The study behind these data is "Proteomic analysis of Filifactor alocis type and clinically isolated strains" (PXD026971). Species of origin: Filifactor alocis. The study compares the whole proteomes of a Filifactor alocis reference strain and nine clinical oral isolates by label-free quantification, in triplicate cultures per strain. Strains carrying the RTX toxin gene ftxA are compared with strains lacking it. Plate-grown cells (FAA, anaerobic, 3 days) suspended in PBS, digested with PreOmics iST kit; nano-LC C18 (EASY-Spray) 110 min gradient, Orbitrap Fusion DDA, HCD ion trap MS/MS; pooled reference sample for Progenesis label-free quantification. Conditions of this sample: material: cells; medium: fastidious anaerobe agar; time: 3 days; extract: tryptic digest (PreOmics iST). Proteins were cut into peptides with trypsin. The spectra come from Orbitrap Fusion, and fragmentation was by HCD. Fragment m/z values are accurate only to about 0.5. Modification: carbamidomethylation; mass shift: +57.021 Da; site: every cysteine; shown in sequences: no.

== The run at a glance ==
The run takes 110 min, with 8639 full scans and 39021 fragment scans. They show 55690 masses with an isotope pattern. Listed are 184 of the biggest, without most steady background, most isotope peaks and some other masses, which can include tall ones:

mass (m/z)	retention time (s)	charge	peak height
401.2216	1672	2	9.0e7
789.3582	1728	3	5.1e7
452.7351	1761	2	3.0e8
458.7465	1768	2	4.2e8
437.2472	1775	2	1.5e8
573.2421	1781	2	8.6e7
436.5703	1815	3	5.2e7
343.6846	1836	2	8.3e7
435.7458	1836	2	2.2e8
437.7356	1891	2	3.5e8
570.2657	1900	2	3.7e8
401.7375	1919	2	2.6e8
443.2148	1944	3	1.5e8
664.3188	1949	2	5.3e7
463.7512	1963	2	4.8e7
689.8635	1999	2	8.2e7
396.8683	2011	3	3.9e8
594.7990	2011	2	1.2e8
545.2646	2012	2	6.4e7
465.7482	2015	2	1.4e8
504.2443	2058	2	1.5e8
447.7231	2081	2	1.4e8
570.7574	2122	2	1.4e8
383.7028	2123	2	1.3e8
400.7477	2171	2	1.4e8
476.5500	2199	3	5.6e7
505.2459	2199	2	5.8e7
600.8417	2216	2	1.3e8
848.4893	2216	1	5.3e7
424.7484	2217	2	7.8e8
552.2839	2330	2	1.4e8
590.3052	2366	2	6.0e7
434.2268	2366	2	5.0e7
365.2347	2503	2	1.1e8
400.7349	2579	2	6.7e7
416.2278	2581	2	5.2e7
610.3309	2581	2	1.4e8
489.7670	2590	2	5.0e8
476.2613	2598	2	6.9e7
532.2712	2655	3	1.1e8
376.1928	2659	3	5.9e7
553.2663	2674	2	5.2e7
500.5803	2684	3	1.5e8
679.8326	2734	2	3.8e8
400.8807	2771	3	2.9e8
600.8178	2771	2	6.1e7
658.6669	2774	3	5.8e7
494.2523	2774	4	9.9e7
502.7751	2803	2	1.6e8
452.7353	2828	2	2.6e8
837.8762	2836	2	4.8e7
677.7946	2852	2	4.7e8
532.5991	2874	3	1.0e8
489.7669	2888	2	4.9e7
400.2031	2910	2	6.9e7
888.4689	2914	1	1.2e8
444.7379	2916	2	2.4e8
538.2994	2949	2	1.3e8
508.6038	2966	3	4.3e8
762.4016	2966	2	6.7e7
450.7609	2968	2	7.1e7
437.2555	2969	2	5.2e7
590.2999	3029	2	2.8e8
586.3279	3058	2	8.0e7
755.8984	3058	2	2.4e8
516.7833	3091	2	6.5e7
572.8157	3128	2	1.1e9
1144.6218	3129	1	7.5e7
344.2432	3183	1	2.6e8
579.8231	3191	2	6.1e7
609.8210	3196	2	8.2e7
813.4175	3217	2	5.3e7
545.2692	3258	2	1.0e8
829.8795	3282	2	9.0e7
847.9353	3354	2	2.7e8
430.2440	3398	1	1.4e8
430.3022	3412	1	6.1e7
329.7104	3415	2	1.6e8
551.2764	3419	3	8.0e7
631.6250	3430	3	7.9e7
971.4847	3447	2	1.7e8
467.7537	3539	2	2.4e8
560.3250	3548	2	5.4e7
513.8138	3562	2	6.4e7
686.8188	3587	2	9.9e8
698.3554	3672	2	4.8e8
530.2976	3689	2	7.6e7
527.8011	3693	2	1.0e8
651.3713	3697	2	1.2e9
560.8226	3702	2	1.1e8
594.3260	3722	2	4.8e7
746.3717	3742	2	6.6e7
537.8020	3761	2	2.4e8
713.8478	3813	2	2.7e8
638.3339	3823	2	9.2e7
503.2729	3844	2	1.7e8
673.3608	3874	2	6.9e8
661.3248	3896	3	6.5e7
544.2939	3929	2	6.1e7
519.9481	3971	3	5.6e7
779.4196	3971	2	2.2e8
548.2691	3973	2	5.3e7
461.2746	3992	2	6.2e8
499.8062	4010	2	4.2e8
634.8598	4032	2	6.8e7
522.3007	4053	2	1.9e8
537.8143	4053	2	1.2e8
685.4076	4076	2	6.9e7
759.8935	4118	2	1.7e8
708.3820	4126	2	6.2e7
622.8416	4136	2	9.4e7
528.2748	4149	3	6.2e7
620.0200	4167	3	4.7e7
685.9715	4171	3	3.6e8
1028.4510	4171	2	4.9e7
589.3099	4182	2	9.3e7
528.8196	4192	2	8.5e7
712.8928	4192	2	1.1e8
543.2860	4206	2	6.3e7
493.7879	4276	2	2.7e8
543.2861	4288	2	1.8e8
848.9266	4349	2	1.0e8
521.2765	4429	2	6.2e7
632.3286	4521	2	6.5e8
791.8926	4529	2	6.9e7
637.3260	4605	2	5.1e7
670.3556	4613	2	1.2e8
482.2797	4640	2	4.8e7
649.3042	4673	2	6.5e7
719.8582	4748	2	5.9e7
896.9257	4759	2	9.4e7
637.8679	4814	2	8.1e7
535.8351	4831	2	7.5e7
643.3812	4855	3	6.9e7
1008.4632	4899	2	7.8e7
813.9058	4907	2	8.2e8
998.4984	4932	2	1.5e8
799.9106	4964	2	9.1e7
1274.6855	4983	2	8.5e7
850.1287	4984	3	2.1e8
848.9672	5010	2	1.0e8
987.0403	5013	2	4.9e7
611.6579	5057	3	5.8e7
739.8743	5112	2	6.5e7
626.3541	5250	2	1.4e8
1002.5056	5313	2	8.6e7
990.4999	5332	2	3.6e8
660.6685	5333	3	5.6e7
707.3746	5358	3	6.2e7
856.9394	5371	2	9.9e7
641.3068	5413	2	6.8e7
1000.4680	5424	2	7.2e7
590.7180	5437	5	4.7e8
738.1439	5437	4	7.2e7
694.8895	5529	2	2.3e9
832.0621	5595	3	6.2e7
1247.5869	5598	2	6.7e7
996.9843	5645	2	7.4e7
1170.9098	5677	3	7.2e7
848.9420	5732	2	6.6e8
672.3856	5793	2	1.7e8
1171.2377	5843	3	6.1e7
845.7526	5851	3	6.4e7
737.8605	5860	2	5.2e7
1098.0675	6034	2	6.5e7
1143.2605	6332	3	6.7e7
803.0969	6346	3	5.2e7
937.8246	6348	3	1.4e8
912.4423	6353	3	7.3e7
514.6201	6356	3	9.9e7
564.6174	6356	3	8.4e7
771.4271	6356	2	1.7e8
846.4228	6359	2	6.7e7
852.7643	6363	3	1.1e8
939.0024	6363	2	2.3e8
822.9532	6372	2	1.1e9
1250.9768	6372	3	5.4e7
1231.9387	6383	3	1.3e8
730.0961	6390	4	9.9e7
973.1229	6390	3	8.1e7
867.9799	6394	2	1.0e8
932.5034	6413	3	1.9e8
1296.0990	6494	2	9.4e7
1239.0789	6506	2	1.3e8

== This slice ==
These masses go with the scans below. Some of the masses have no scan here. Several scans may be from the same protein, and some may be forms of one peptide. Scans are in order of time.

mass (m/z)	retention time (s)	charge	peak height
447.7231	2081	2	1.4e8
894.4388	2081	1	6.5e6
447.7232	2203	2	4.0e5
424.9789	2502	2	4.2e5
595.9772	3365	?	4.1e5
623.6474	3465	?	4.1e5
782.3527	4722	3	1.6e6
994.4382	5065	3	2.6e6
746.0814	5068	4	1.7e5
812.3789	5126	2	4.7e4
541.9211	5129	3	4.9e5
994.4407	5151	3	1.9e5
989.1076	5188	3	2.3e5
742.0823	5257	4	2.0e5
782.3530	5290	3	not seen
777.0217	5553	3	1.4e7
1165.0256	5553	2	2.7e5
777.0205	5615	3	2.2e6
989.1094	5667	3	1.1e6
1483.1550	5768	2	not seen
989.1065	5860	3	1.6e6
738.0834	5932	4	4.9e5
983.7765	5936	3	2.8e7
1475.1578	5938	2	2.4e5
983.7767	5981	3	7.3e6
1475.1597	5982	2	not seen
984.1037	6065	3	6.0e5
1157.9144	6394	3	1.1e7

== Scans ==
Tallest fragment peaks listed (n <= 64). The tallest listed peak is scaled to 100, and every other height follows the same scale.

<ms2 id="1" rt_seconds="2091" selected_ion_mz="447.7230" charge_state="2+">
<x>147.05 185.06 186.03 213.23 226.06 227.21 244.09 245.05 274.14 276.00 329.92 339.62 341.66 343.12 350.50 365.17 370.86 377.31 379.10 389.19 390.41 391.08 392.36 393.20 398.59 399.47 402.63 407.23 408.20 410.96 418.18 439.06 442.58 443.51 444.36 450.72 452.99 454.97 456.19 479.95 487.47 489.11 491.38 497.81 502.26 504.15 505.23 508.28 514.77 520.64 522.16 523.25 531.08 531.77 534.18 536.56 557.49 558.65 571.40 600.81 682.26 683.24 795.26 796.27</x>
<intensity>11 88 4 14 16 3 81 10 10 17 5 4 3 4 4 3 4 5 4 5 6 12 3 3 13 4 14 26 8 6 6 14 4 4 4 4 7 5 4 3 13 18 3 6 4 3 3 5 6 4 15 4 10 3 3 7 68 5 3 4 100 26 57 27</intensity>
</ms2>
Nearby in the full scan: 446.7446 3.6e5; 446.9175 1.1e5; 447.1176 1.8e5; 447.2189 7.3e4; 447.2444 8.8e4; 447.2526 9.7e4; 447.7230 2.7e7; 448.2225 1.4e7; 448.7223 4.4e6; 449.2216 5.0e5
Hits:
1. VLCDYPK (confidence 99%)
From: Glutamate dehydrogenase (gluD, D6GU59)
Identified fragments: 147.05 = y1; 244.09 = y2; 407.23 = y3; 522.16 = y4; 682.26 = y5; 795.26 = y6; 398.59 = y6++; 213.23 = b2; 226.06 = y2-H2O; 504.15 = y4-H2O; 505.23 = y4-NH3; 185.06 = a2; 408.20 = y3 isotope; 523.25 = y4 isotope; 683.24 = y5 isotope; 796.27 = y6 isotope

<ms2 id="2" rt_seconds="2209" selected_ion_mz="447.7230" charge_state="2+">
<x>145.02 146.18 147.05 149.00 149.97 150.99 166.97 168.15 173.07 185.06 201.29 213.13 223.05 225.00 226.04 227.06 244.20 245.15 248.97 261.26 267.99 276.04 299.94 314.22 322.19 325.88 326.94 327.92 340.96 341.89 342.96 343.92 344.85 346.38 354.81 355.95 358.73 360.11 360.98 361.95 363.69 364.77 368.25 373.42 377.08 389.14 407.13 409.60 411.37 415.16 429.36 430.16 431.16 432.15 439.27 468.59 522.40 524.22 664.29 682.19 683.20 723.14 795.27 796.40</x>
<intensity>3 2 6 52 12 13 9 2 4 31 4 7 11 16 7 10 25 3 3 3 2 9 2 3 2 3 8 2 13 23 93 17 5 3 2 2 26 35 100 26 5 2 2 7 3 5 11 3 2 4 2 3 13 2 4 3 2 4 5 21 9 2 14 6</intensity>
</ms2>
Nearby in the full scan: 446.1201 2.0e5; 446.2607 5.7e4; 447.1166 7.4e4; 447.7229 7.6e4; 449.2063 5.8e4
Same precursor as scan 1, but 2 min later. Shared peaks include that scan's b2, y1, y2, y3, y5 and y6.
Hits:
1. VLCDYPK (confidence 99%)
From: Glutamate dehydrogenase (gluD, D6GU59)
Identified fragments: 147.05 = y1; 244.20 = y2; 407.13 = y3; 682.19 = y5; 341.89 = y5++; 795.27 = y6; 213.13 = b2; 227.06 = y2-NH3; 664.29 = y5-H2O; 185.06 = a2; 683.20 = y5 isotope; 796.40 = y6 isotope

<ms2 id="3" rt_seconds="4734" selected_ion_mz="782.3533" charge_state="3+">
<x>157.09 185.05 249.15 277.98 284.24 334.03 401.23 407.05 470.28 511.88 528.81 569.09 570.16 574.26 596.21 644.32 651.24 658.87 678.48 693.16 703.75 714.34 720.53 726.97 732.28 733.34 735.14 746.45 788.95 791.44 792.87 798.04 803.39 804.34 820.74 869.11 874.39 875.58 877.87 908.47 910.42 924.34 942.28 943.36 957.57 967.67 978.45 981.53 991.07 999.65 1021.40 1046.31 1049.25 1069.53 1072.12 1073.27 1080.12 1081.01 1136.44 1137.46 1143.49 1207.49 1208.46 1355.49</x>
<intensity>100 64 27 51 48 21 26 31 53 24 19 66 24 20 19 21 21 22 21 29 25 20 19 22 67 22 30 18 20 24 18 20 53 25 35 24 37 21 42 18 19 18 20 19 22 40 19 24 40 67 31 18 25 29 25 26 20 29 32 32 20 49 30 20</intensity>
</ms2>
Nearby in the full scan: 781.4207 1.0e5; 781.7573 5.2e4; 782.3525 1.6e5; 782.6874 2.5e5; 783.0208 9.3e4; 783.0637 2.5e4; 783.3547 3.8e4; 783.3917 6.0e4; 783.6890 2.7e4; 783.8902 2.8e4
Hits:
1. AIYNEDGLDFADM[Oxidation]AAYVADHK (confidence 99%)
From: Glutamate dehydrogenase (gluD, D6GU59)
Identified fragments: 284.24 = y2; 470.28 = y4; 732.28 = y6; 803.39 = y7; 874.39 = y8; 1021.40 = y9; 1136.44 = y10; 1207.49 = y11; 735.14 = y13++; 820.74 = y15++; 877.87 = y16++; 942.28 = y17++; 999.65 = y18++; 1081.01 = y19++; 185.05 = b2; 714.34 = y6-H2O; 1072.12 = y19-H2O++; 574.26 = b5-NH3; 157.09 = a2; 569.09 = y10++ or y5; 733.34 = y6 isotope; 804.34 = y7 isotope; 875.58 = y8 isotope; 1208.46 = y11 isotope

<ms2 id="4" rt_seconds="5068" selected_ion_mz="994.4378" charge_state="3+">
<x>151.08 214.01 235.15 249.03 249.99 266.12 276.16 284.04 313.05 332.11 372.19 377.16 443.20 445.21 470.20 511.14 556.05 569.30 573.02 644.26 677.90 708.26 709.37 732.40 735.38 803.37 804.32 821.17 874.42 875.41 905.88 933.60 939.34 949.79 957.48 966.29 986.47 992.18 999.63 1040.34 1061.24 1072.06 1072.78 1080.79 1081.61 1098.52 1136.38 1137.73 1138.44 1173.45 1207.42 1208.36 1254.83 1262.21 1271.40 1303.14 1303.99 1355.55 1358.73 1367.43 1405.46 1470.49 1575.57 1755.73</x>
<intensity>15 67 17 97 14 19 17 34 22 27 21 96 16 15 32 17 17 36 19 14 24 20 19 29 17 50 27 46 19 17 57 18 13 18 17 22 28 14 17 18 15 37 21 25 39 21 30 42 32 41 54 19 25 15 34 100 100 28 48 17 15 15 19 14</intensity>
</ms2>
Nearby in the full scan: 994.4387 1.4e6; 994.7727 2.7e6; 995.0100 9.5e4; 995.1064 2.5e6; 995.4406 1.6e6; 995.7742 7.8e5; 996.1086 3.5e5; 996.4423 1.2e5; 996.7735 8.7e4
Relative to scan 3, the neutral mass is about 636.25 Da heavier. Shared peaks include scan 3's y4, y6, y7, y8, y10, y11, y13++ and y18++. Shifted by that mass: scan 3's b2 to 821.17 (b7 here).
Hits:
1. TM[Oxidation]QPYAIYNEDGLDFADM[Oxidation]AAYVADHK (confidence 99%)
From: Glutamate dehydrogenase (gluD, D6GU59)
Identified fragments: 284.04 = y2; 470.20 = y4; 569.30 = y5; 732.40 = y6; 803.37 = y7; 874.42 = y8; 511.14 = y9++; 1136.38 = y10; 1207.42 = y11; 677.90 = y12++; 735.38 = y13++; 999.63 = y18++; 1137.73 = y20++; 1173.45 = y21++; 1254.83 = y22++; 1303.14 = y23++; 1367.43 = y24++; 249.03 = b2; 377.16 = b3; 708.26 = b6; 821.17 = b7; 1098.52 = b9; 266.12 = y2-H2O; 933.60 = y17-H2O++; 966.29 = b8-H2O; 1080.79 = y19++ or b19-H2O++; 1208.36 = y11 isotope

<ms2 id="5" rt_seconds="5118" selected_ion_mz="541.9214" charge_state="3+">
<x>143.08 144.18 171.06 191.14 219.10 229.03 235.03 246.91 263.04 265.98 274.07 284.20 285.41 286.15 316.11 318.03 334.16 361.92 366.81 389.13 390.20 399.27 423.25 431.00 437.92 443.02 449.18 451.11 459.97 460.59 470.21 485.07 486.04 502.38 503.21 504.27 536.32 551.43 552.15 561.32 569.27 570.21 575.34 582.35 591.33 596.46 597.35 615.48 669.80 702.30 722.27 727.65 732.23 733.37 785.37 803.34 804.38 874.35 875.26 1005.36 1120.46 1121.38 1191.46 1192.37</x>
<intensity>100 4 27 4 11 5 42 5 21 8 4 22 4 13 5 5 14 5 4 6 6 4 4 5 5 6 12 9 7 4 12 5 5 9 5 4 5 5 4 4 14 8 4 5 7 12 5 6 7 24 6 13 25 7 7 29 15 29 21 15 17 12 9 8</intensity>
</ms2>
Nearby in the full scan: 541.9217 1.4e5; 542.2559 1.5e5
Compared with scan 3, the neutral mass is about 721.30 Da lighter. Shared peaks include scan 3's y2, y4, y7 and y8.
Hits:
1. GLDFADMAAYVADHK (confidence 99%)
From: Glutamate dehydrogenase (gluD, D6GU59)
Identified fragments: 284.20 = y2; 399.27 = y3; 470.21 = y4; 569.27 = y5; 803.34 = y7; 874.35 = y8; 1005.36 = y9; 1120.46 = y10; 1191.46 = y11; 596.46 = y11++; 669.80 = y12++; 727.65 = y13++; 171.06 = b2; 286.15 = b3; 785.37 = y7-H2O; 143.08 = a2; 732.23 = y6 or b7-H2O; 804.38 = y7 isotope; 875.26 = y8 isotope; 1121.38 = y10 isotope; 1192.37 = y11 isotope

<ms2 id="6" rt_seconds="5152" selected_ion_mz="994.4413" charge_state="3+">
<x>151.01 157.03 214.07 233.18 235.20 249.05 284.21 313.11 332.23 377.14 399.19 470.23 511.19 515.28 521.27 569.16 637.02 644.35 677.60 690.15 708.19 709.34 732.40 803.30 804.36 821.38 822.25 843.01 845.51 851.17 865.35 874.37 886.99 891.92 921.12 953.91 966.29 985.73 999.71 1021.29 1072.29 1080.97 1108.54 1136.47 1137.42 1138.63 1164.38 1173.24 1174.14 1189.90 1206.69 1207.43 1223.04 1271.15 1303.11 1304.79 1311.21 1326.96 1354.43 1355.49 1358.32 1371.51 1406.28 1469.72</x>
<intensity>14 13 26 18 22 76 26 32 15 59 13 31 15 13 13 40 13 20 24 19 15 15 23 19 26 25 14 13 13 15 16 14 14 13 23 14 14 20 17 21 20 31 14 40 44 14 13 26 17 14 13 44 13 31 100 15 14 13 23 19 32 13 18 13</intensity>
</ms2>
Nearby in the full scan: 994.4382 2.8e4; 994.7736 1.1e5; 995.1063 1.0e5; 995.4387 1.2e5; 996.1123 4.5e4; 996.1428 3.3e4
Same precursor as scan 4. The peaks in common include scan 4's y8, y9++, y10, y11, y18++, y20++, y21++ and y23++.
Hits:
1. TM[Oxidation]QPYAIYNEDGLDFADM[Oxidation]AAYVADHK (confidence 99%)
From: Glutamate dehydrogenase (gluD, D6GU59)
Identified fragments: 284.21 = y2; 399.19 = y3; 470.23 = y4; 569.16 = y5; 732.40 = y6; 803.30 = y7; 874.37 = y8; 1021.29 = y9; 511.19 = y9++; 1136.47 = y10; 1207.43 = y11; 1354.43 = y12; 1469.72 = y13; 999.71 = y18++; 1080.97 = y19++; 1137.42 = y20++; 1173.24 = y21++; 1303.11 = y23++; 249.05 = b2; 377.14 = b3; 708.19 = b6; 821.38 = b7; 804.36 = b7-NH3; 1371.51 = a12; 822.25 = b7 isotope; 1355.49 = y12 isotope

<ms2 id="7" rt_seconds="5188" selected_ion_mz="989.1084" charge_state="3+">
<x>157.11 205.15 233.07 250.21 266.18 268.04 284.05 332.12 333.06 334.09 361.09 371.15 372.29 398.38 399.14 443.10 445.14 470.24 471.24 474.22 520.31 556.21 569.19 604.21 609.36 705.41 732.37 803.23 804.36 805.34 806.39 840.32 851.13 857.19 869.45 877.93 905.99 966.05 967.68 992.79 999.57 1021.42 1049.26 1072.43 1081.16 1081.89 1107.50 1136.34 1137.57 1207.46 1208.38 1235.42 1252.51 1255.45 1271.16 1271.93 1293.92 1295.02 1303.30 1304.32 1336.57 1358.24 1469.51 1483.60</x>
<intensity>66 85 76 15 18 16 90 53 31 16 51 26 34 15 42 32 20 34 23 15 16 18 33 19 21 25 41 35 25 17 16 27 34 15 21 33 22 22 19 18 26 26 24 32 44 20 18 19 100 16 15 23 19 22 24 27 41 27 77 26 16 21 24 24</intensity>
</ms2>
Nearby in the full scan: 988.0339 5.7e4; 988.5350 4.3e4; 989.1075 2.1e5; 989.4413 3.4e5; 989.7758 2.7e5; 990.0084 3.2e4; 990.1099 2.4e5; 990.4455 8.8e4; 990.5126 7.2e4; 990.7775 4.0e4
Compared with scan 4, this peptide measures about 15.99 Da lighter. Recurring here: scan 4's y5, y6, y7, y10, y11, y18++, y20++ and y23++. Shifted by that mass: scan 4's b2 to 233.07, b3 to 361.09.
Hits:
1. TMQPYAIYNEDGLDFADM[Oxidation]AAYVADHK (confidence 99%)
From: Glutamate dehydrogenase (gluD, D6GU59)
Identified fragments: 284.05 = y2; 399.14 = y3; 470.24 = y4; 569.19 = y5; 732.37 = y6; 803.23 = y7; 1021.42 = y9; 1136.34 = y10; 1207.46 = y11; 1469.51 = y13; 877.93 = y16++; 999.57 = y18++; 1081.16 = y19++; 1137.57 = y20++; 1303.30 = y23++; 233.07 = b2; 361.09 = b3; 1081.89 = b19++; 266.18 = y2-H2O; 1336.57 = y12-H2O; 1358.24 = y24-H2O++; 205.15 = a2; 604.21 = b5-NH3 or y11++; 1208.38 = y11 isotope

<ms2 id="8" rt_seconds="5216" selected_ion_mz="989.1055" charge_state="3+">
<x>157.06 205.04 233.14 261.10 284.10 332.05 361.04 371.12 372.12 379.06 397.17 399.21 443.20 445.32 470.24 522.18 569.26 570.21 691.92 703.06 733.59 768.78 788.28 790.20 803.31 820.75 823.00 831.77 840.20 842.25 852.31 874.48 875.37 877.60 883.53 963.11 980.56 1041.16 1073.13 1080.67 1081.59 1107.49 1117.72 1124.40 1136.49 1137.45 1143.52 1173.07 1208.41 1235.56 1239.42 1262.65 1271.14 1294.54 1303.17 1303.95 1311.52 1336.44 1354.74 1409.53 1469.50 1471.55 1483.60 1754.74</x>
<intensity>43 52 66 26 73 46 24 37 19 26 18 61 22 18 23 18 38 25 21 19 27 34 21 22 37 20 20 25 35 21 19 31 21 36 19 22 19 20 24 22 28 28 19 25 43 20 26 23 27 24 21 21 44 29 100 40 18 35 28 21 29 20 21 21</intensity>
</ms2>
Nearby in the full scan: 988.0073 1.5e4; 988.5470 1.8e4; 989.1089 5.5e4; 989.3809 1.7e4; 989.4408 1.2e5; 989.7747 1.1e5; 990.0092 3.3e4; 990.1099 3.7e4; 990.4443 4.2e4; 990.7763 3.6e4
Same precursor as scan 7 and at about the same time. The peaks in common include that scan's y3, y4, y5, y7, y10, y13, y16++ and y23++.
Hits:
1. TMQPYAIYNEDGLDFADM[Oxidation]AAYVADHK (confidence 99%)
From: Glutamate dehydrogenase (gluD, D6GU59)
Identified fragments: 284.10 = y2; 399.21 = y3; 470.24 = y4; 569.26 = y5; 803.31 = y7; 874.48 = y8; 1136.49 = y10; 1354.74 = y12; 1469.50 = y13; 820.75 = y15++; 1754.74 = y16; 877.60 = y16++; 1173.07 = y21++; 1303.17 = y23++; 233.14 = b2; 361.04 = b3; 1117.72 = b20++; 788.28 = b7-NH3; 1073.13 = b19-H2O++; 205.04 = a2; 875.37 = y8 isotope

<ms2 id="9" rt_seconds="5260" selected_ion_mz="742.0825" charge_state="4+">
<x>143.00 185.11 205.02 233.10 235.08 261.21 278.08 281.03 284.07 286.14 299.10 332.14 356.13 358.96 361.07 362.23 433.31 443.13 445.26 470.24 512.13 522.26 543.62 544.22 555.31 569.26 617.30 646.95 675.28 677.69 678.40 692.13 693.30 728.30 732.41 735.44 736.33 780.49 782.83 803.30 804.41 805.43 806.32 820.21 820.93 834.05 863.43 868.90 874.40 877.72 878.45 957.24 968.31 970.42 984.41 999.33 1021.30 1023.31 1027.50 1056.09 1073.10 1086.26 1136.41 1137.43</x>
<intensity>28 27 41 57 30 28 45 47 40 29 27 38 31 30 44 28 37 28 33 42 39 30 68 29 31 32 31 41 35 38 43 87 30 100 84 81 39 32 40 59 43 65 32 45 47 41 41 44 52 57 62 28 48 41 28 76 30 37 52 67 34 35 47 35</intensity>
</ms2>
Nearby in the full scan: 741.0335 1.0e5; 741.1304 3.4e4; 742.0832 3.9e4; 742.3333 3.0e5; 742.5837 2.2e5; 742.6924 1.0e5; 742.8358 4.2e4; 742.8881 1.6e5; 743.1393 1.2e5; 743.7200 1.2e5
Same neutral mass as scan 7, at another charge. Recurring here: scan 7's y4, y5, y6, y7, y9, y10, y16++ and y18++.
Hits:
1. TMQPYAIYNEDGLDFADM[Oxidation]AAYVADHK (confidence 99%)
From: Glutamate dehydrogenase (gluD, D6GU59)
Identified fragments: 284.07 = y2; 143.00 = y2++; 470.24 = y4; 569.26 = y5; 732.41 = y6; 803.30 = y7; 874.40 = y8; 1021.30 = y9; 1136.41 = y10; 735.44 = y13++; 820.21 = y15++; 877.72 = y16++; 999.33 = y18++; 233.10 = b2; 361.07 = b3; 692.13 = b6; 805.43 = b7; 968.31 = b8; 522.26 = y14-H2O+++; 205.02 = a2; 693.30 = b6 isotope

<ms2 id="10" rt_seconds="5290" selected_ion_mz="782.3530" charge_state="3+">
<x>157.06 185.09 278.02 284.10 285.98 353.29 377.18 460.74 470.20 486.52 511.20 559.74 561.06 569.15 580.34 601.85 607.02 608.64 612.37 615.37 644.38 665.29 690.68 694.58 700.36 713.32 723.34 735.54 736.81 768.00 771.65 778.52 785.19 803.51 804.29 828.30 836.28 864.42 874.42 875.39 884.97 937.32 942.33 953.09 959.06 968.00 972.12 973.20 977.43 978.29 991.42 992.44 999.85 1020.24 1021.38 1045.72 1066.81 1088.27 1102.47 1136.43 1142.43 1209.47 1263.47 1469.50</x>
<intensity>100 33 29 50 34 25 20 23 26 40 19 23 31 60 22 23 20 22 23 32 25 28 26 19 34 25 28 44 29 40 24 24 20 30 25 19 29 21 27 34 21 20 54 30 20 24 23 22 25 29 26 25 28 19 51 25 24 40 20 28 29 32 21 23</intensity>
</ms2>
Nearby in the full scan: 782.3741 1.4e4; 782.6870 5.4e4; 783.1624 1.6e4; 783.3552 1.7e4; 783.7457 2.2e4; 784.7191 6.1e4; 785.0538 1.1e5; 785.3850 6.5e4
Same precursor as scan 3, but 9 min later. The peaks in common include that scan's y2, y4, y8, y9, y10, y13++, y17++ and y18++.
Hits:
1. AIYNEDGLDFADM[Oxidation]AAYVADHK (confidence 99%)
From: Glutamate dehydrogenase (gluD, D6GU59)
Identified fragments: 284.10 = y2; 470.20 = y4; 874.42 = y8; 1021.38 = y9; 511.20 = y9++; 1136.43 = y10; 1469.50 = y13; 735.54 = y13++; 942.33 = y17++; 999.85 = y18++; 185.09 = b2; 991.42 = b9; 1209.47 = b11; 771.65 = b14++; 559.74 = y10-H2O++; 157.06 = a2; 569.15 = y5 or y10++

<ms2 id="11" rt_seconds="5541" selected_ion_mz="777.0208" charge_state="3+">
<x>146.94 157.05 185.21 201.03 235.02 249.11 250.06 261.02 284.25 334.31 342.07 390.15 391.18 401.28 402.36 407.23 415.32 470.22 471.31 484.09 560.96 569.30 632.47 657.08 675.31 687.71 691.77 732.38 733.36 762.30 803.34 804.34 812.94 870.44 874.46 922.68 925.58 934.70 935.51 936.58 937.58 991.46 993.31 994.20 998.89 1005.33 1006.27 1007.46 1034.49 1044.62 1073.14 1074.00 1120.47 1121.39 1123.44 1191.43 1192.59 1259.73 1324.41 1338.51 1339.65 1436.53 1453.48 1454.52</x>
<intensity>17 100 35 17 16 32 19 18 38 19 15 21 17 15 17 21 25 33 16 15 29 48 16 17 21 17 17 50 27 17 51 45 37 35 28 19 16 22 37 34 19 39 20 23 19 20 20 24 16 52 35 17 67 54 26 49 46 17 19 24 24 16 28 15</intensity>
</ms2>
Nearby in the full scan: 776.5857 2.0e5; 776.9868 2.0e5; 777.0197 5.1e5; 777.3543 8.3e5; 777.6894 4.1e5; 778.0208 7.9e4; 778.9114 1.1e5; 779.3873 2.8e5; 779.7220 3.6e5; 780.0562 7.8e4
Compared with scan 10, this peptide measures about 16.00 Da lighter. Shared peaks include that scan's b2, y2, y4 and y8. Shifted by that mass, divided by the ion's charge: that scan's y9 to 1005.33, y10 to 1120.47, y17++ to 934.70.
Hits:
1. AIYNEDGLDFADMAAYVADHK (confidence 99%)
From: Glutamate dehydrogenase (gluD, D6GU59)
Identified fragments: 284.25 = y2; 470.22 = y4; 569.30 = y5; 732.38 = y6; 803.34 = y7; 402.36 = y7++; 874.46 = y8; 1005.33 = y9; 1120.47 = y10; 1191.43 = y11; 1338.51 = y12; 934.70 = y17++; 1073.14 = y19++; 185.21 = b2; 925.58 = y17-H2O++; 157.05 = a2; 560.96 = y10++ or b10-H2O++; 991.46 = b9 or y18++; 733.36 = y6 isotope; 1121.39 = y10 isotope; 1192.59 = y11 isotope; 1339.65 = y12 isotope

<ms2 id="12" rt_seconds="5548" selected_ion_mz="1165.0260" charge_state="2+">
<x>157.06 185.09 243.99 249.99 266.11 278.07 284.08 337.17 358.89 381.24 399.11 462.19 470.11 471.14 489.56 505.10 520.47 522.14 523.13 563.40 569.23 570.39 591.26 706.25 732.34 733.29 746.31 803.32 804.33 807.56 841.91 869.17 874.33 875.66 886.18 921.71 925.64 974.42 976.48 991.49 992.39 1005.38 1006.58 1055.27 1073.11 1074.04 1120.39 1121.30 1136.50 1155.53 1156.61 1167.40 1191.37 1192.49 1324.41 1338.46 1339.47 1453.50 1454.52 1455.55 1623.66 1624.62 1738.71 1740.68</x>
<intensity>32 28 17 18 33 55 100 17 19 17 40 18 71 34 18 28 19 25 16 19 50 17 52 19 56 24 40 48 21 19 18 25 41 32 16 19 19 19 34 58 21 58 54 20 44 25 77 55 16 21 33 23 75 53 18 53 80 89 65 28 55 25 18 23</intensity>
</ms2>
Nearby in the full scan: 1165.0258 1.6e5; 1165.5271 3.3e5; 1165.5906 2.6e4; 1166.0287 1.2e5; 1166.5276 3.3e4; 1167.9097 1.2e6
Same neutral mass as scan 11, at another charge and at about the same time. The peaks in common include scan 11's y6, y7, y8, y9, y10, y11, y12 and y19++.
Hits:
1. AIYNEDGLDFADMAAYVADHK (confidence 99%)
From: Glutamate dehydrogenase (gluD, D6GU59)
Identified fragments: 284.08 = y2; 399.11 = y3; 470.11 = y4; 569.23 = y5; 732.34 = y6; 803.32 = y7; 874.33 = y8; 1005.38 = y9; 1120.39 = y10; 1191.37 = y11; 1338.46 = y12; 1453.50 = y13; 1623.66 = y15; 1738.71 = y16; 1073.11 = y19++; 185.09 = b2; 462.19 = b4; 591.26 = b5; 706.25 = b6; 1324.41 = b12; 1455.55 = b13; 266.11 = y2-H2O; 746.31 = b7-NH3; 974.42 = b9-NH3; 157.06 = a2; 991.49 = y18++ or b9; 570.39 = y5 isotope; 733.29 = y6 isotope; 804.33 = y7 isotope; 1121.30 = y10 isotope; 1192.49 = y11 isotope; 1454.52 = y13 isotope; 1624.62 = y15 isotope

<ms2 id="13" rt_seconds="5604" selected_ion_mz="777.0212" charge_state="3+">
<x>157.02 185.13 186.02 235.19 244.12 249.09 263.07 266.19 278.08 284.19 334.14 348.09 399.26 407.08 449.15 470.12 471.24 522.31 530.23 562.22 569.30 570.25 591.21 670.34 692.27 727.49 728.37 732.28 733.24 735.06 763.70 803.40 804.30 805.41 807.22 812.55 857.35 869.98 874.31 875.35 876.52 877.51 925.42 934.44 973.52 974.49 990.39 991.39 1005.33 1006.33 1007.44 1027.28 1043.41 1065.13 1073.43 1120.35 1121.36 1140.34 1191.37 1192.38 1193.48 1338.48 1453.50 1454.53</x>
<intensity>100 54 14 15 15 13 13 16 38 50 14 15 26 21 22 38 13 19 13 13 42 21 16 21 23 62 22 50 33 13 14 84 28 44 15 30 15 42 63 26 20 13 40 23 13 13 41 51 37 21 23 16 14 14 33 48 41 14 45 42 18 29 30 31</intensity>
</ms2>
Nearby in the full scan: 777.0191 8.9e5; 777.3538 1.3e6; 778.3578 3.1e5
The same precursor as scan 11. The peaks in common include scan 11's y7, y8, y9, y10, y11, y12, y17++ and y19++.
Hits:
1. AIYNEDGLDFADMAAYVADHK (confidence 99%)
From: Glutamate dehydrogenase (gluD, D6GU59)
Identified fragments: 284.19 = y2; 399.26 = y3; 470.12 = y4; 569.30 = y5; 732.28 = y6; 803.40 = y7; 874.31 = y8; 1005.33 = y9; 1120.35 = y10; 1191.37 = y11; 1338.48 = y12; 1453.50 = y13; 727.49 = y13++; 812.55 = y15++; 869.98 = y16++; 934.44 = y17++; 1073.43 = y19++; 185.13 = b2; 348.09 = b3; 591.21 = b5; 763.70 = b14++; 266.19 = y2-H2O; 857.35 = y8-NH3; 157.02 = a2; 991.39 = b9 or y18++; 471.24 = y4 isotope; 570.25 = y5 isotope; 804.30 = y7 isotope; 875.35 = y8 isotope; 1006.33 = y9 isotope; 1121.36 = y10 isotope; 1192.38 = y11 isotope; 1454.53 = y13 isotope

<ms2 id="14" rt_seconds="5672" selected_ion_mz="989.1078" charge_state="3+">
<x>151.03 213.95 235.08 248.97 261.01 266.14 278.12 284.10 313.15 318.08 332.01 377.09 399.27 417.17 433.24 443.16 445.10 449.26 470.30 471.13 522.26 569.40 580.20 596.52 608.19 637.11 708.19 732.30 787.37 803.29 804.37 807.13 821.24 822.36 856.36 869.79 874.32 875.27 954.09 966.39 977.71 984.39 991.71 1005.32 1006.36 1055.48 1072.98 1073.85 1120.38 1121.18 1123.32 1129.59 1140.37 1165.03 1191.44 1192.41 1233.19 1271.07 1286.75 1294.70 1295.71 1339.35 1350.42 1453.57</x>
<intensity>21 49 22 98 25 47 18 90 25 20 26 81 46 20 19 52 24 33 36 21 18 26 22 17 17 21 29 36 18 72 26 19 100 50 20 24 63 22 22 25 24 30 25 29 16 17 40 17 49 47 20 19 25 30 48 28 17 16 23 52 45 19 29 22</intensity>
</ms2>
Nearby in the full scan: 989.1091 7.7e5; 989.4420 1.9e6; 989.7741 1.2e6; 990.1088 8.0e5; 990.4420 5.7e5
The same neutral mass as scan 9, at another charge, but 7 min later. A modification may sit on another residue here, which would move the fragments between the two sites. The peaks in common include that scan's y2, y4, y6, y7 and y8.
Hits:
1. TM[Oxidation]QPYAIYNEDGLDFADMAAYVADHK (confidence 99%)
From: Glutamate dehydrogenase (gluD, D6GU59)
Identified fragments: 284.10 = y2; 399.27 = y3; 470.30 = y4; 732.30 = y6; 803.29 = y7; 874.32 = y8; 1005.32 = y9; 1120.38 = y10; 1191.44 = y11; 1453.57 = y13; 869.79 = y16++; 580.20 = y16+++; 991.71 = y18++; 1072.98 = y19++; 1129.59 = y20++; 1165.03 = y21++; 1294.70 = y23++; 248.97 = b2; 377.09 = b3; 637.11 = b5; 708.19 = b6; 821.24 = b7; 984.39 = b8; 266.14 = y2-H2O; 856.36 = y8-H2O; 966.39 = b8-H2O; 804.37 = y7 isotope; 822.36 = b7 isotope; 875.27 = y8 isotope; 1006.36 = y9 isotope; 1192.41 = y11 isotope

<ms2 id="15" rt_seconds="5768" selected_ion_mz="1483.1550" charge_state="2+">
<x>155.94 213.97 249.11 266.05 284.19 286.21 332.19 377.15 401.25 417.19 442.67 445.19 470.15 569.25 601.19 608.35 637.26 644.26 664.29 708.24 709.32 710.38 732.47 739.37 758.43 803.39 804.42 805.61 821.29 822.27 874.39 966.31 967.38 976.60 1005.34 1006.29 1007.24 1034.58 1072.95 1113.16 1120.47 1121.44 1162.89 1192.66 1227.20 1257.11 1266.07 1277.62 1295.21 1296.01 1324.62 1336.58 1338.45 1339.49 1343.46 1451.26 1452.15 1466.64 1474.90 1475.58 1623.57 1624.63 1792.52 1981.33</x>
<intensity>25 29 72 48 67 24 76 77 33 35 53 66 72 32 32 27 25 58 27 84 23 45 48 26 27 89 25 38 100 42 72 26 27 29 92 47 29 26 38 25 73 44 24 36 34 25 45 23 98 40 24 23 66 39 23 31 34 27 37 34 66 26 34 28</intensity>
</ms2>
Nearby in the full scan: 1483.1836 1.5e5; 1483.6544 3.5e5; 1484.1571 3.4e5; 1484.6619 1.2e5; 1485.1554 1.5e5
The same neutral mass as scan 8, in a different charge state, but 9 min later. A modification may sit on another residue here, which would move the fragments between the two sites. Shared peaks include that scan's y2, y4, y5, y7 and y8.
Hits:
1. TM[Oxidation]QPYAIYNEDGLDFADMAAYVADHK (confidence 99%)
From: Glutamate dehydrogenase (gluD, D6GU59)
Identified fragments: 284.19 = y2; 470.15 = y4; 569.25 = y5; 732.47 = y6; 803.39 = y7; 874.39 = y8; 1005.34 = y9; 1120.47 = y10; 1338.45 = y12; 1623.57 = y15; 1072.95 = y19++; 1295.21 = y23++; 249.11 = b2; 377.15 = b3; 637.26 = b5; 708.24 = b6; 821.29 = b7; 266.05 = y2-H2O; 966.31 = b8-H2O; 967.38 = b8-NH3; 1324.62 = b11-H2O; 709.32 = b6 isotope; 822.27 = b7 isotope; 1006.29 = y9 isotope; 1121.44 = y10 isotope; 1339.49 = y12 isotope; 1624.63 = y15 isotope

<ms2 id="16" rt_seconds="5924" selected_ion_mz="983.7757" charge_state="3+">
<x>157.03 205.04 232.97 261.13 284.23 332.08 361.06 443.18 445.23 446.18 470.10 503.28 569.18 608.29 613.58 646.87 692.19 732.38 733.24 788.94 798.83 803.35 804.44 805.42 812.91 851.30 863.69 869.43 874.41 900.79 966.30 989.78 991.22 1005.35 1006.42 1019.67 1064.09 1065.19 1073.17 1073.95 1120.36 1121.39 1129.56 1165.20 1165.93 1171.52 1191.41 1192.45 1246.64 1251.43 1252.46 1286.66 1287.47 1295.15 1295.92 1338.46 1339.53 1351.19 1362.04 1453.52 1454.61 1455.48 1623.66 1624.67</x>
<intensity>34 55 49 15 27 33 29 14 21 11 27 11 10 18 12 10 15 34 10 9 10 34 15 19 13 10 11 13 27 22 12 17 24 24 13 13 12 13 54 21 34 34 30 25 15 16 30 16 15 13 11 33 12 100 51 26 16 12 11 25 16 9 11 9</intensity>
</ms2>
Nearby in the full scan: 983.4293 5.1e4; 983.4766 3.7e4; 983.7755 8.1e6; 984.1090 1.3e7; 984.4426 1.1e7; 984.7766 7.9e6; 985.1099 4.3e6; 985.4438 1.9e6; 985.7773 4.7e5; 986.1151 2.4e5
Compared with scan 8, this peptide measures about 15.99 Da lighter. Shared peaks include scan 8's b2, b3, y4, y5, y7 and y8. Moved by the same mass, divided by the ion's charge: scan 8's y10 to 1120.36, y12 to 1338.46, y13 to 1453.52, y21++ to 1165.20, y23++ to 1295.15.
Hits:
1. TMQPYAIYNEDGLDFADMAAYVADHK (confidence 99%)
From: Glutamate dehydrogenase (gluD, D6GU59)
Identified fragments: 470.10 = y4; 569.18 = y5; 732.38 = y6; 803.35 = y7; 874.41 = y8; 1005.35 = y9; 503.28 = y9++; 1120.36 = y10; 1191.41 = y11; 1338.46 = y12; 1453.52 = y13; 1623.66 = y15; 991.22 = y18++; 1073.17 = y19++; 1129.56 = y20++; 1165.20 = y21++; 1246.64 = y22++; 1295.15 = y23++; 863.69 = y23+++; 232.97 = b2; 361.06 = b3; 692.19 = b6; 805.42 = b7; 205.04 = a2; 733.24 = y6 isotope; 804.44 = y7 isotope; 1006.42 = y9 isotope; 1192.45 = y11 isotope; 1339.53 = y12 isotope; 1454.61 = y13 isotope; 1624.67 = y15 isotope

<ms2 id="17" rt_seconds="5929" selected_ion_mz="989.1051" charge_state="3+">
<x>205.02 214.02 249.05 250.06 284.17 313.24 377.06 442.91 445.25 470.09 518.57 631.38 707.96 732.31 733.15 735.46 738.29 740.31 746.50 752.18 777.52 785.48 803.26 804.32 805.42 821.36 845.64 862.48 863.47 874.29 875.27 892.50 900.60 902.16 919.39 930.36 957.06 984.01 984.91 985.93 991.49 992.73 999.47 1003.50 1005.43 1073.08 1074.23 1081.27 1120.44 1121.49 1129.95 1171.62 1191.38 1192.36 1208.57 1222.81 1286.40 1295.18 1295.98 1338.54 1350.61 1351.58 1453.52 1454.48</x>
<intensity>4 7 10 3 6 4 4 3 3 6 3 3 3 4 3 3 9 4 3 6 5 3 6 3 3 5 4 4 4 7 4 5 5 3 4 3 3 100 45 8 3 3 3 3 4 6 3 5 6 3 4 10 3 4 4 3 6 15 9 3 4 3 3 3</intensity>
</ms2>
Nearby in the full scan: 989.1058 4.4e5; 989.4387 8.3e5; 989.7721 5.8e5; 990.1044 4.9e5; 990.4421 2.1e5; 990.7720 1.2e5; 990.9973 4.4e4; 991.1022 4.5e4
Same precursor as scan 8, but 12 min later. A modification may sit on another residue here, which would move the fragments between the two sites. The peaks in common include that scan's y2, y4 and y8.
Hits:
1. TM[Oxidation]QPYAIYNEDGLDFADMAAYVADHK (confidence 99%)
From: Glutamate dehydrogenase (gluD, D6GU59)
Identified fragments: 284.17 = y2; 470.09 = y4; 732.31 = y6; 874.29 = y8; 1005.43 = y9; 1120.44 = y10; 1191.38 = y11; 1338.54 = y12; 1453.52 = y13; 991.49 = y18++; 1295.18 = y23++; 249.05 = b2; 377.06 = b3; 821.36 = b7; 875.27 = y8 isotope; 1121.49 = y10 isotope; 1454.48 = y13 isotope

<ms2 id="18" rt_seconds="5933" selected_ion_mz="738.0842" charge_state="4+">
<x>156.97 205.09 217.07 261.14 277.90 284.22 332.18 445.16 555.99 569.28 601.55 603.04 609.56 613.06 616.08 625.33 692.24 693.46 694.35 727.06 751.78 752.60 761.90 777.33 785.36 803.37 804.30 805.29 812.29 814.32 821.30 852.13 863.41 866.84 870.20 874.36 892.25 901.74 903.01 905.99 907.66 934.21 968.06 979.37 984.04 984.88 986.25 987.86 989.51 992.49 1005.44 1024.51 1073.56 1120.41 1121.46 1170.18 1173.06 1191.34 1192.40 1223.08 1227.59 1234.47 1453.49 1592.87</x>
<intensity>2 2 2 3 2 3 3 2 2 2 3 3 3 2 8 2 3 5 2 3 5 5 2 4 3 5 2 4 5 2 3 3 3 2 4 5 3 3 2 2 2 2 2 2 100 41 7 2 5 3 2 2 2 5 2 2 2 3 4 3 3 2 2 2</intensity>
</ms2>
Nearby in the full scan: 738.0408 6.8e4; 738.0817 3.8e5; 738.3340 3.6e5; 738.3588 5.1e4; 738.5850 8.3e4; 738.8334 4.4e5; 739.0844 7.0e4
The same neutral mass as scan 16, at another charge and at about the same time. The peaks in common include that scan's b6, b7, y5, y7, y8, y9, y10 and y13.
Hits:
1. TMQPYAIYNEDGLDFADMAAYVADHK (confidence 99%)
From: Glutamate dehydrogenase (gluD, D6GU59)
Identified fragments: 284.22 = y2; 569.28 = y5; 803.37 = y7; 874.36 = y8; 1005.44 = y9; 1120.41 = y10; 1453.49 = y13; 812.29 = y15++; 692.24 = b6; 805.29 = b7; 785.36 = y7-H2O; 205.09 = a2; 804.30 = y7 isotope; 1121.46 = y10 isotope

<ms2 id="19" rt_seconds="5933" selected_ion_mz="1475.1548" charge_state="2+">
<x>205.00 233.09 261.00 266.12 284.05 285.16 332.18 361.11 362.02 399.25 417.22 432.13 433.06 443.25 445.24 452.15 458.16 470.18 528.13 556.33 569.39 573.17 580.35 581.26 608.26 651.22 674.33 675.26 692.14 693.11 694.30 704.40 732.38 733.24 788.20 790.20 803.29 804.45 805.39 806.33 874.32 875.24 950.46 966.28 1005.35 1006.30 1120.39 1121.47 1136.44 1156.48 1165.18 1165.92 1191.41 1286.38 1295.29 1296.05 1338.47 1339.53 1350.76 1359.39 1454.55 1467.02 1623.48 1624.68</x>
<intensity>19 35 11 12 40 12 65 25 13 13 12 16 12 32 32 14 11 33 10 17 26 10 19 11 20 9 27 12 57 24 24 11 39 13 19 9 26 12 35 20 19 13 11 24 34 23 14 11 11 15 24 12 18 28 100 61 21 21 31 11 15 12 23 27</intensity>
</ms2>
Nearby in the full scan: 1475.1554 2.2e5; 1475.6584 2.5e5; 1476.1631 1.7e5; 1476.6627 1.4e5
Same neutral mass as scan 16, at another charge and at about the same time. Recurring here: that scan's y8, y9, y10, y11, y12, y15, y21++ and y23++.
Hits:
1. TMQPYAIYNEDGLDFADMAAYVADHK (confidence 99%)
From: Glutamate dehydrogenase (gluD, D6GU59)
Identified fragments: 284.05 = y2; 399.25 = y3; 470.18 = y4; 569.39 = y5; 732.38 = y6; 803.29 = y7; 874.32 = y8; 1005.35 = y9; 1120.39 = y10; 1191.41 = y11; 1338.47 = y12; 1623.48 = y15; 1165.18 = y21++; 1295.29 = y23++; 1359.39 = y24++; 233.09 = b2; 361.11 = b3; 458.16 = b4; 692.14 = b6; 805.39 = b7; 266.12 = y2-H2O; 452.15 = y4-H2O; 674.33 = b6-H2O; 788.20 = b7-NH3; 950.46 = b8-H2O; 205.00 = a2; 693.11 = b6 isotope; 733.24 = y6 isotope; 804.45 = y7 isotope; 806.33 = b7 isotope; 875.24 = y8 isotope; 1006.30 = y9 isotope; 1121.47 = y10 isotope; 1339.53 = y12 isotope

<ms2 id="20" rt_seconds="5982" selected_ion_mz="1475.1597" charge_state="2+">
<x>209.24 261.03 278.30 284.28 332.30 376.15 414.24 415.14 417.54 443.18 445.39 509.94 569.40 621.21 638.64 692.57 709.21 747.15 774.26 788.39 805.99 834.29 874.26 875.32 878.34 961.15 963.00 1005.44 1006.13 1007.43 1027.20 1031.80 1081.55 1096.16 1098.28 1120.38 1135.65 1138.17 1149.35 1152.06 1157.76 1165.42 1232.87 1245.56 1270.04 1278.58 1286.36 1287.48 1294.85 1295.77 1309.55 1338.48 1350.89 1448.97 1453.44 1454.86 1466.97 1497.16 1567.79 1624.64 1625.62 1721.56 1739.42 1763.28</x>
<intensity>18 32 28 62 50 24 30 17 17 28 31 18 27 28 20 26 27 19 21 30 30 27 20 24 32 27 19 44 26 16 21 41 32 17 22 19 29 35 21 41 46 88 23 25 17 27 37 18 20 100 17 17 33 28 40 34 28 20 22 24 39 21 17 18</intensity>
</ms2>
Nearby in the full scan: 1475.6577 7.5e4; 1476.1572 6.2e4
The same neutral mass as scan 16, in a different charge state. Shared peaks include that scan's y5, y8, y9, y10, y12, y13 and y21++.
Hits:
1. TMQPYAIYNEDGLDFADMAAYVADHK (confidence 90%)
From: Glutamate dehydrogenase (gluD, D6GU59)
Identified fragments: 284.28 = y2; 569.40 = y5; 874.26 = y8; 1005.44 = y9; 1120.38 = y10; 1338.48 = y12; 1453.44 = y13; 1165.42 = y21++; 621.21 = b5; 788.39 = b7-NH3; 1309.55 = b11-NH3

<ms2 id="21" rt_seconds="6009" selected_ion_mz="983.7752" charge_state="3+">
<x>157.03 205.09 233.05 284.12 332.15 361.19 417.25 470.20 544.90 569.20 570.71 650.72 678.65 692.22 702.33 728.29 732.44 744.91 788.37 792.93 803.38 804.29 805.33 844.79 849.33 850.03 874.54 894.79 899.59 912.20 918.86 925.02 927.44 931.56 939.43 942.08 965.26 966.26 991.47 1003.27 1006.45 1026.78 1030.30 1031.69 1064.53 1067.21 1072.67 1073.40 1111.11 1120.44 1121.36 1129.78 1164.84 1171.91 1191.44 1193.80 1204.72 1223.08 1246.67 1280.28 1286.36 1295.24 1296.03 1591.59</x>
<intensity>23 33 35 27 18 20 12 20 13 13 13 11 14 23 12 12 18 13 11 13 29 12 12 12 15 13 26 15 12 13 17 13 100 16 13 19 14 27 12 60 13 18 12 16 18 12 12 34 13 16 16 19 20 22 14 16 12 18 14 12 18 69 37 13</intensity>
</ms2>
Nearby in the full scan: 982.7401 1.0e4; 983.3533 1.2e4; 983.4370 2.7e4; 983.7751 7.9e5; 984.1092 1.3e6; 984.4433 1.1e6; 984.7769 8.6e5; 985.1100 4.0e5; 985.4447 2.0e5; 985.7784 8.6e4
Same neutral mass as scan 20, at another charge and at about the same time. Recurring here: that scan's y2, y5, y8 and y10.
Hits:
1. TMQPYAIYNEDGLDFADMAAYVADHK (confidence 99%)
From: Glutamate dehydrogenase (gluD, D6GU59)
Identified fragments: 284.12 = y2; 470.20 = y4; 569.20 = y5; 732.44 = y6; 803.38 = y7; 874.54 = y8; 1120.44 = y10; 991.47 = y18++; 1073.40 = y19++; 1129.78 = y20++; 1246.67 = y22++; 1295.24 = y23++; 233.05 = b2; 361.19 = b3; 692.22 = b6; 788.37 = b7-NH3; 205.09 = a2; 1191.44 = y11 or b21++; 804.29 = y7 isotope

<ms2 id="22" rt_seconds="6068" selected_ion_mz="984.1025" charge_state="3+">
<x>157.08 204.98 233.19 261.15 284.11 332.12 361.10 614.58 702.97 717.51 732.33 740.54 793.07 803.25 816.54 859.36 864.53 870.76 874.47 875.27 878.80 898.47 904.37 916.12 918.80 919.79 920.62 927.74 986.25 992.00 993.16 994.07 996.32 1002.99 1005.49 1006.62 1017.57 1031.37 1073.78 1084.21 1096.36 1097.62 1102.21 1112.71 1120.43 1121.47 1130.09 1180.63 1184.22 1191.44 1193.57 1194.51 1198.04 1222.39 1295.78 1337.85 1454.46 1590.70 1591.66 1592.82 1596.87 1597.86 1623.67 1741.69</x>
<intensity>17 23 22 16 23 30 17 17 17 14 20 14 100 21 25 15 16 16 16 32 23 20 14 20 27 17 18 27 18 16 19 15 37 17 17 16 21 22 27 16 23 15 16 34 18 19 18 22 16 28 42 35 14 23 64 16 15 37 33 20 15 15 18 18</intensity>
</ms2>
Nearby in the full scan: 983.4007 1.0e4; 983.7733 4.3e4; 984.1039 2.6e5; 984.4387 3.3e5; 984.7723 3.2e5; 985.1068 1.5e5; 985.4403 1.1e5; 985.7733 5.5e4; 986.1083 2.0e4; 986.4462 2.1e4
Compared with scan 18, the neutral mass is about 0.98 Da heavier. Recurring here: scan 18's y2, y7, y8, y9 and y10.
Hits:
1. TMQPYAIYN[Deamidated]EDGLDFADMAAYVADHK (confidence 75%)
2. something else (confidence 25%)
From: Glutamate dehydrogenase (gluD, D6GU59), if the peptide is right
Identified fragments: 284.11 = y2; 732.33 = y6; 803.25 = y7; 874.47 = y8; 1005.49 = y9; 1120.43 = y10; 1191.44 = y11; 1623.67 = y15; 992.00 = y18++; 1073.78 = y19++; 1130.09 = y20++; 1295.78 = y23++; 233.19 = b2; 361.10 = b3; 916.12 = b16++; 1741.69 = b15-H2O; 204.98 = a2

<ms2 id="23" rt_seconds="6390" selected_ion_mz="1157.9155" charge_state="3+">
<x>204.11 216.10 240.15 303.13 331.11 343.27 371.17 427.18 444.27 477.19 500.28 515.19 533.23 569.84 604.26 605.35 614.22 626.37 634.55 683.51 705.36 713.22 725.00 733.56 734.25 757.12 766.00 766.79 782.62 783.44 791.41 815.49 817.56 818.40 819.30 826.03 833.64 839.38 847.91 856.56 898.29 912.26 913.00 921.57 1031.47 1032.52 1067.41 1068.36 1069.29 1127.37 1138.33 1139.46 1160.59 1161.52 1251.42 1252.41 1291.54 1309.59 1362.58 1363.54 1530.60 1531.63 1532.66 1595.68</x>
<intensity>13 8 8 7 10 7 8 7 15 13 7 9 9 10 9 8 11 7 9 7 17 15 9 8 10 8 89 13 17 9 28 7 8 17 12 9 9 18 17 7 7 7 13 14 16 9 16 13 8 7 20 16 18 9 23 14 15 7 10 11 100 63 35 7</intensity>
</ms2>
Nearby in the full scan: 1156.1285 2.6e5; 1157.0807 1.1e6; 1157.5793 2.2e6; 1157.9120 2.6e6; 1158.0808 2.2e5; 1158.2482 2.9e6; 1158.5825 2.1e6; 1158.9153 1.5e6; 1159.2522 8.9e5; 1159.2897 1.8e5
Hits:
1. KITM[Oxidation]DEFWALNTDIFVPAAMENVLTAETVGK via the M+1 peak (confidence 99%)
From: Glutamate dehydrogenase (gluD, D6GU59)
Identified fragments: 204.11 = y2; 533.23 = y5; 604.26 = y6; 705.36 = y7; 818.40 = y8; 1031.47 = y10; 1160.59 = y11; 1291.54 = y12; 1362.58 = y13; 1530.60 = y15; 766.00 = y15++; 815.49 = y16++; 343.27 = b3; 734.25 = b6; 1067.41 = b8; 1138.33 = b9; 569.84 = b9++; 1251.42 = b10; 626.37 = b10++; 683.51 = b11++; 791.41 = b13++; 847.91 = b14++; 921.57 = b15++; 515.19 = y5-H2O; 912.26 = b15-H2O++; 1032.52 = y10 isotope; 1068.36 = b8 isotope; 1139.46 = b9 isotope; 1161.52 = y11 isotope; 1252.41 = b10 isotope; 1531.63 = y15 isotope

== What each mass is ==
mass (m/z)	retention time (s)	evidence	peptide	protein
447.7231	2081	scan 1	VLCDYPK	gluD
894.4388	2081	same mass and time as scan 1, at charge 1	VLCDYPK	gluD
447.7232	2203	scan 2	VLCDYPK	gluD
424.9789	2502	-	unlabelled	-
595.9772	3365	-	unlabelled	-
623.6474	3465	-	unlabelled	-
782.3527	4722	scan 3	AIYNEDGLDFADM[Oxidation]AAYVADHK	gluD
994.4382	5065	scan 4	TM[Oxidation]QPYAIYNEDGLDFADM[Oxidation]AAYVADHK	gluD
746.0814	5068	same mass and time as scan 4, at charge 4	TM[Oxidation]QPYAIYNEDGLDFADM[Oxidation]AAYVADHK	gluD
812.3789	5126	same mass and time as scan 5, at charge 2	GLDFADMAAYVADHK	gluD
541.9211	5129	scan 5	GLDFADMAAYVADHK	gluD
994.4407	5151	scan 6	TM[Oxidation]QPYAIYNEDGLDFADM[Oxidation]AAYVADHK	gluD
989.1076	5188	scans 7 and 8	TMQPYAIYNEDGLDFADM[Oxidation]AAYVADHK	gluD
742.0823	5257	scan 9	TMQPYAIYNEDGLDFADM[Oxidation]AAYVADHK	gluD
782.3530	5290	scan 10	AIYNEDGLDFADM[Oxidation]AAYVADHK	gluD
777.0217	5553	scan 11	AIYNEDGLDFADMAAYVADHK	gluD
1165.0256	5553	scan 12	AIYNEDGLDFADMAAYVADHK	gluD
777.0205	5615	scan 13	AIYNEDGLDFADMAAYVADHK	gluD
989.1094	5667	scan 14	TM[Oxidation]QPYAIYNEDGLDFADMAAYVADHK	gluD
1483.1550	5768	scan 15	TM[Oxidation]QPYAIYNEDGLDFADMAAYVADHK	gluD
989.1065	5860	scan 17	TM[Oxidation]QPYAIYNEDGLDFADMAAYVADHK	gluD
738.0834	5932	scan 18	TMQPYAIYNEDGLDFADMAAYVADHK	gluD
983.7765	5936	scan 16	TMQPYAIYNEDGLDFADMAAYVADHK	gluD
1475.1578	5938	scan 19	TMQPYAIYNEDGLDFADMAAYVADHK	gluD
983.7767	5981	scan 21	TMQPYAIYNEDGLDFADMAAYVADHK	gluD
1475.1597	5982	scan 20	TMQPYAIYNEDGLDFADMAAYVADHK	gluD
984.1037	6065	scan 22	TMQPYAIYN[Deamidated]EDGLDFADMAAYVADHK (uncertain)	gluD, if the peptide is right
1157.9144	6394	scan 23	KITM[Oxidation]DEFWALNTDIFVPAAMENVLTAETVGK via the M+1 peak	gluD

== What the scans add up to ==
- Scans 1, 2, 3, 4, 5, 6, 7, 8, 9, 10, 11, 12, 13, 14, 15, 16, 17, 18, 19, 20, 21 and 23: 5 peptides of Glutamate dehydrogenase (gluD, D6GU59). These scans cover residues 249-281 and 284-314 of its 423 residues. Scan 22 may belong here too.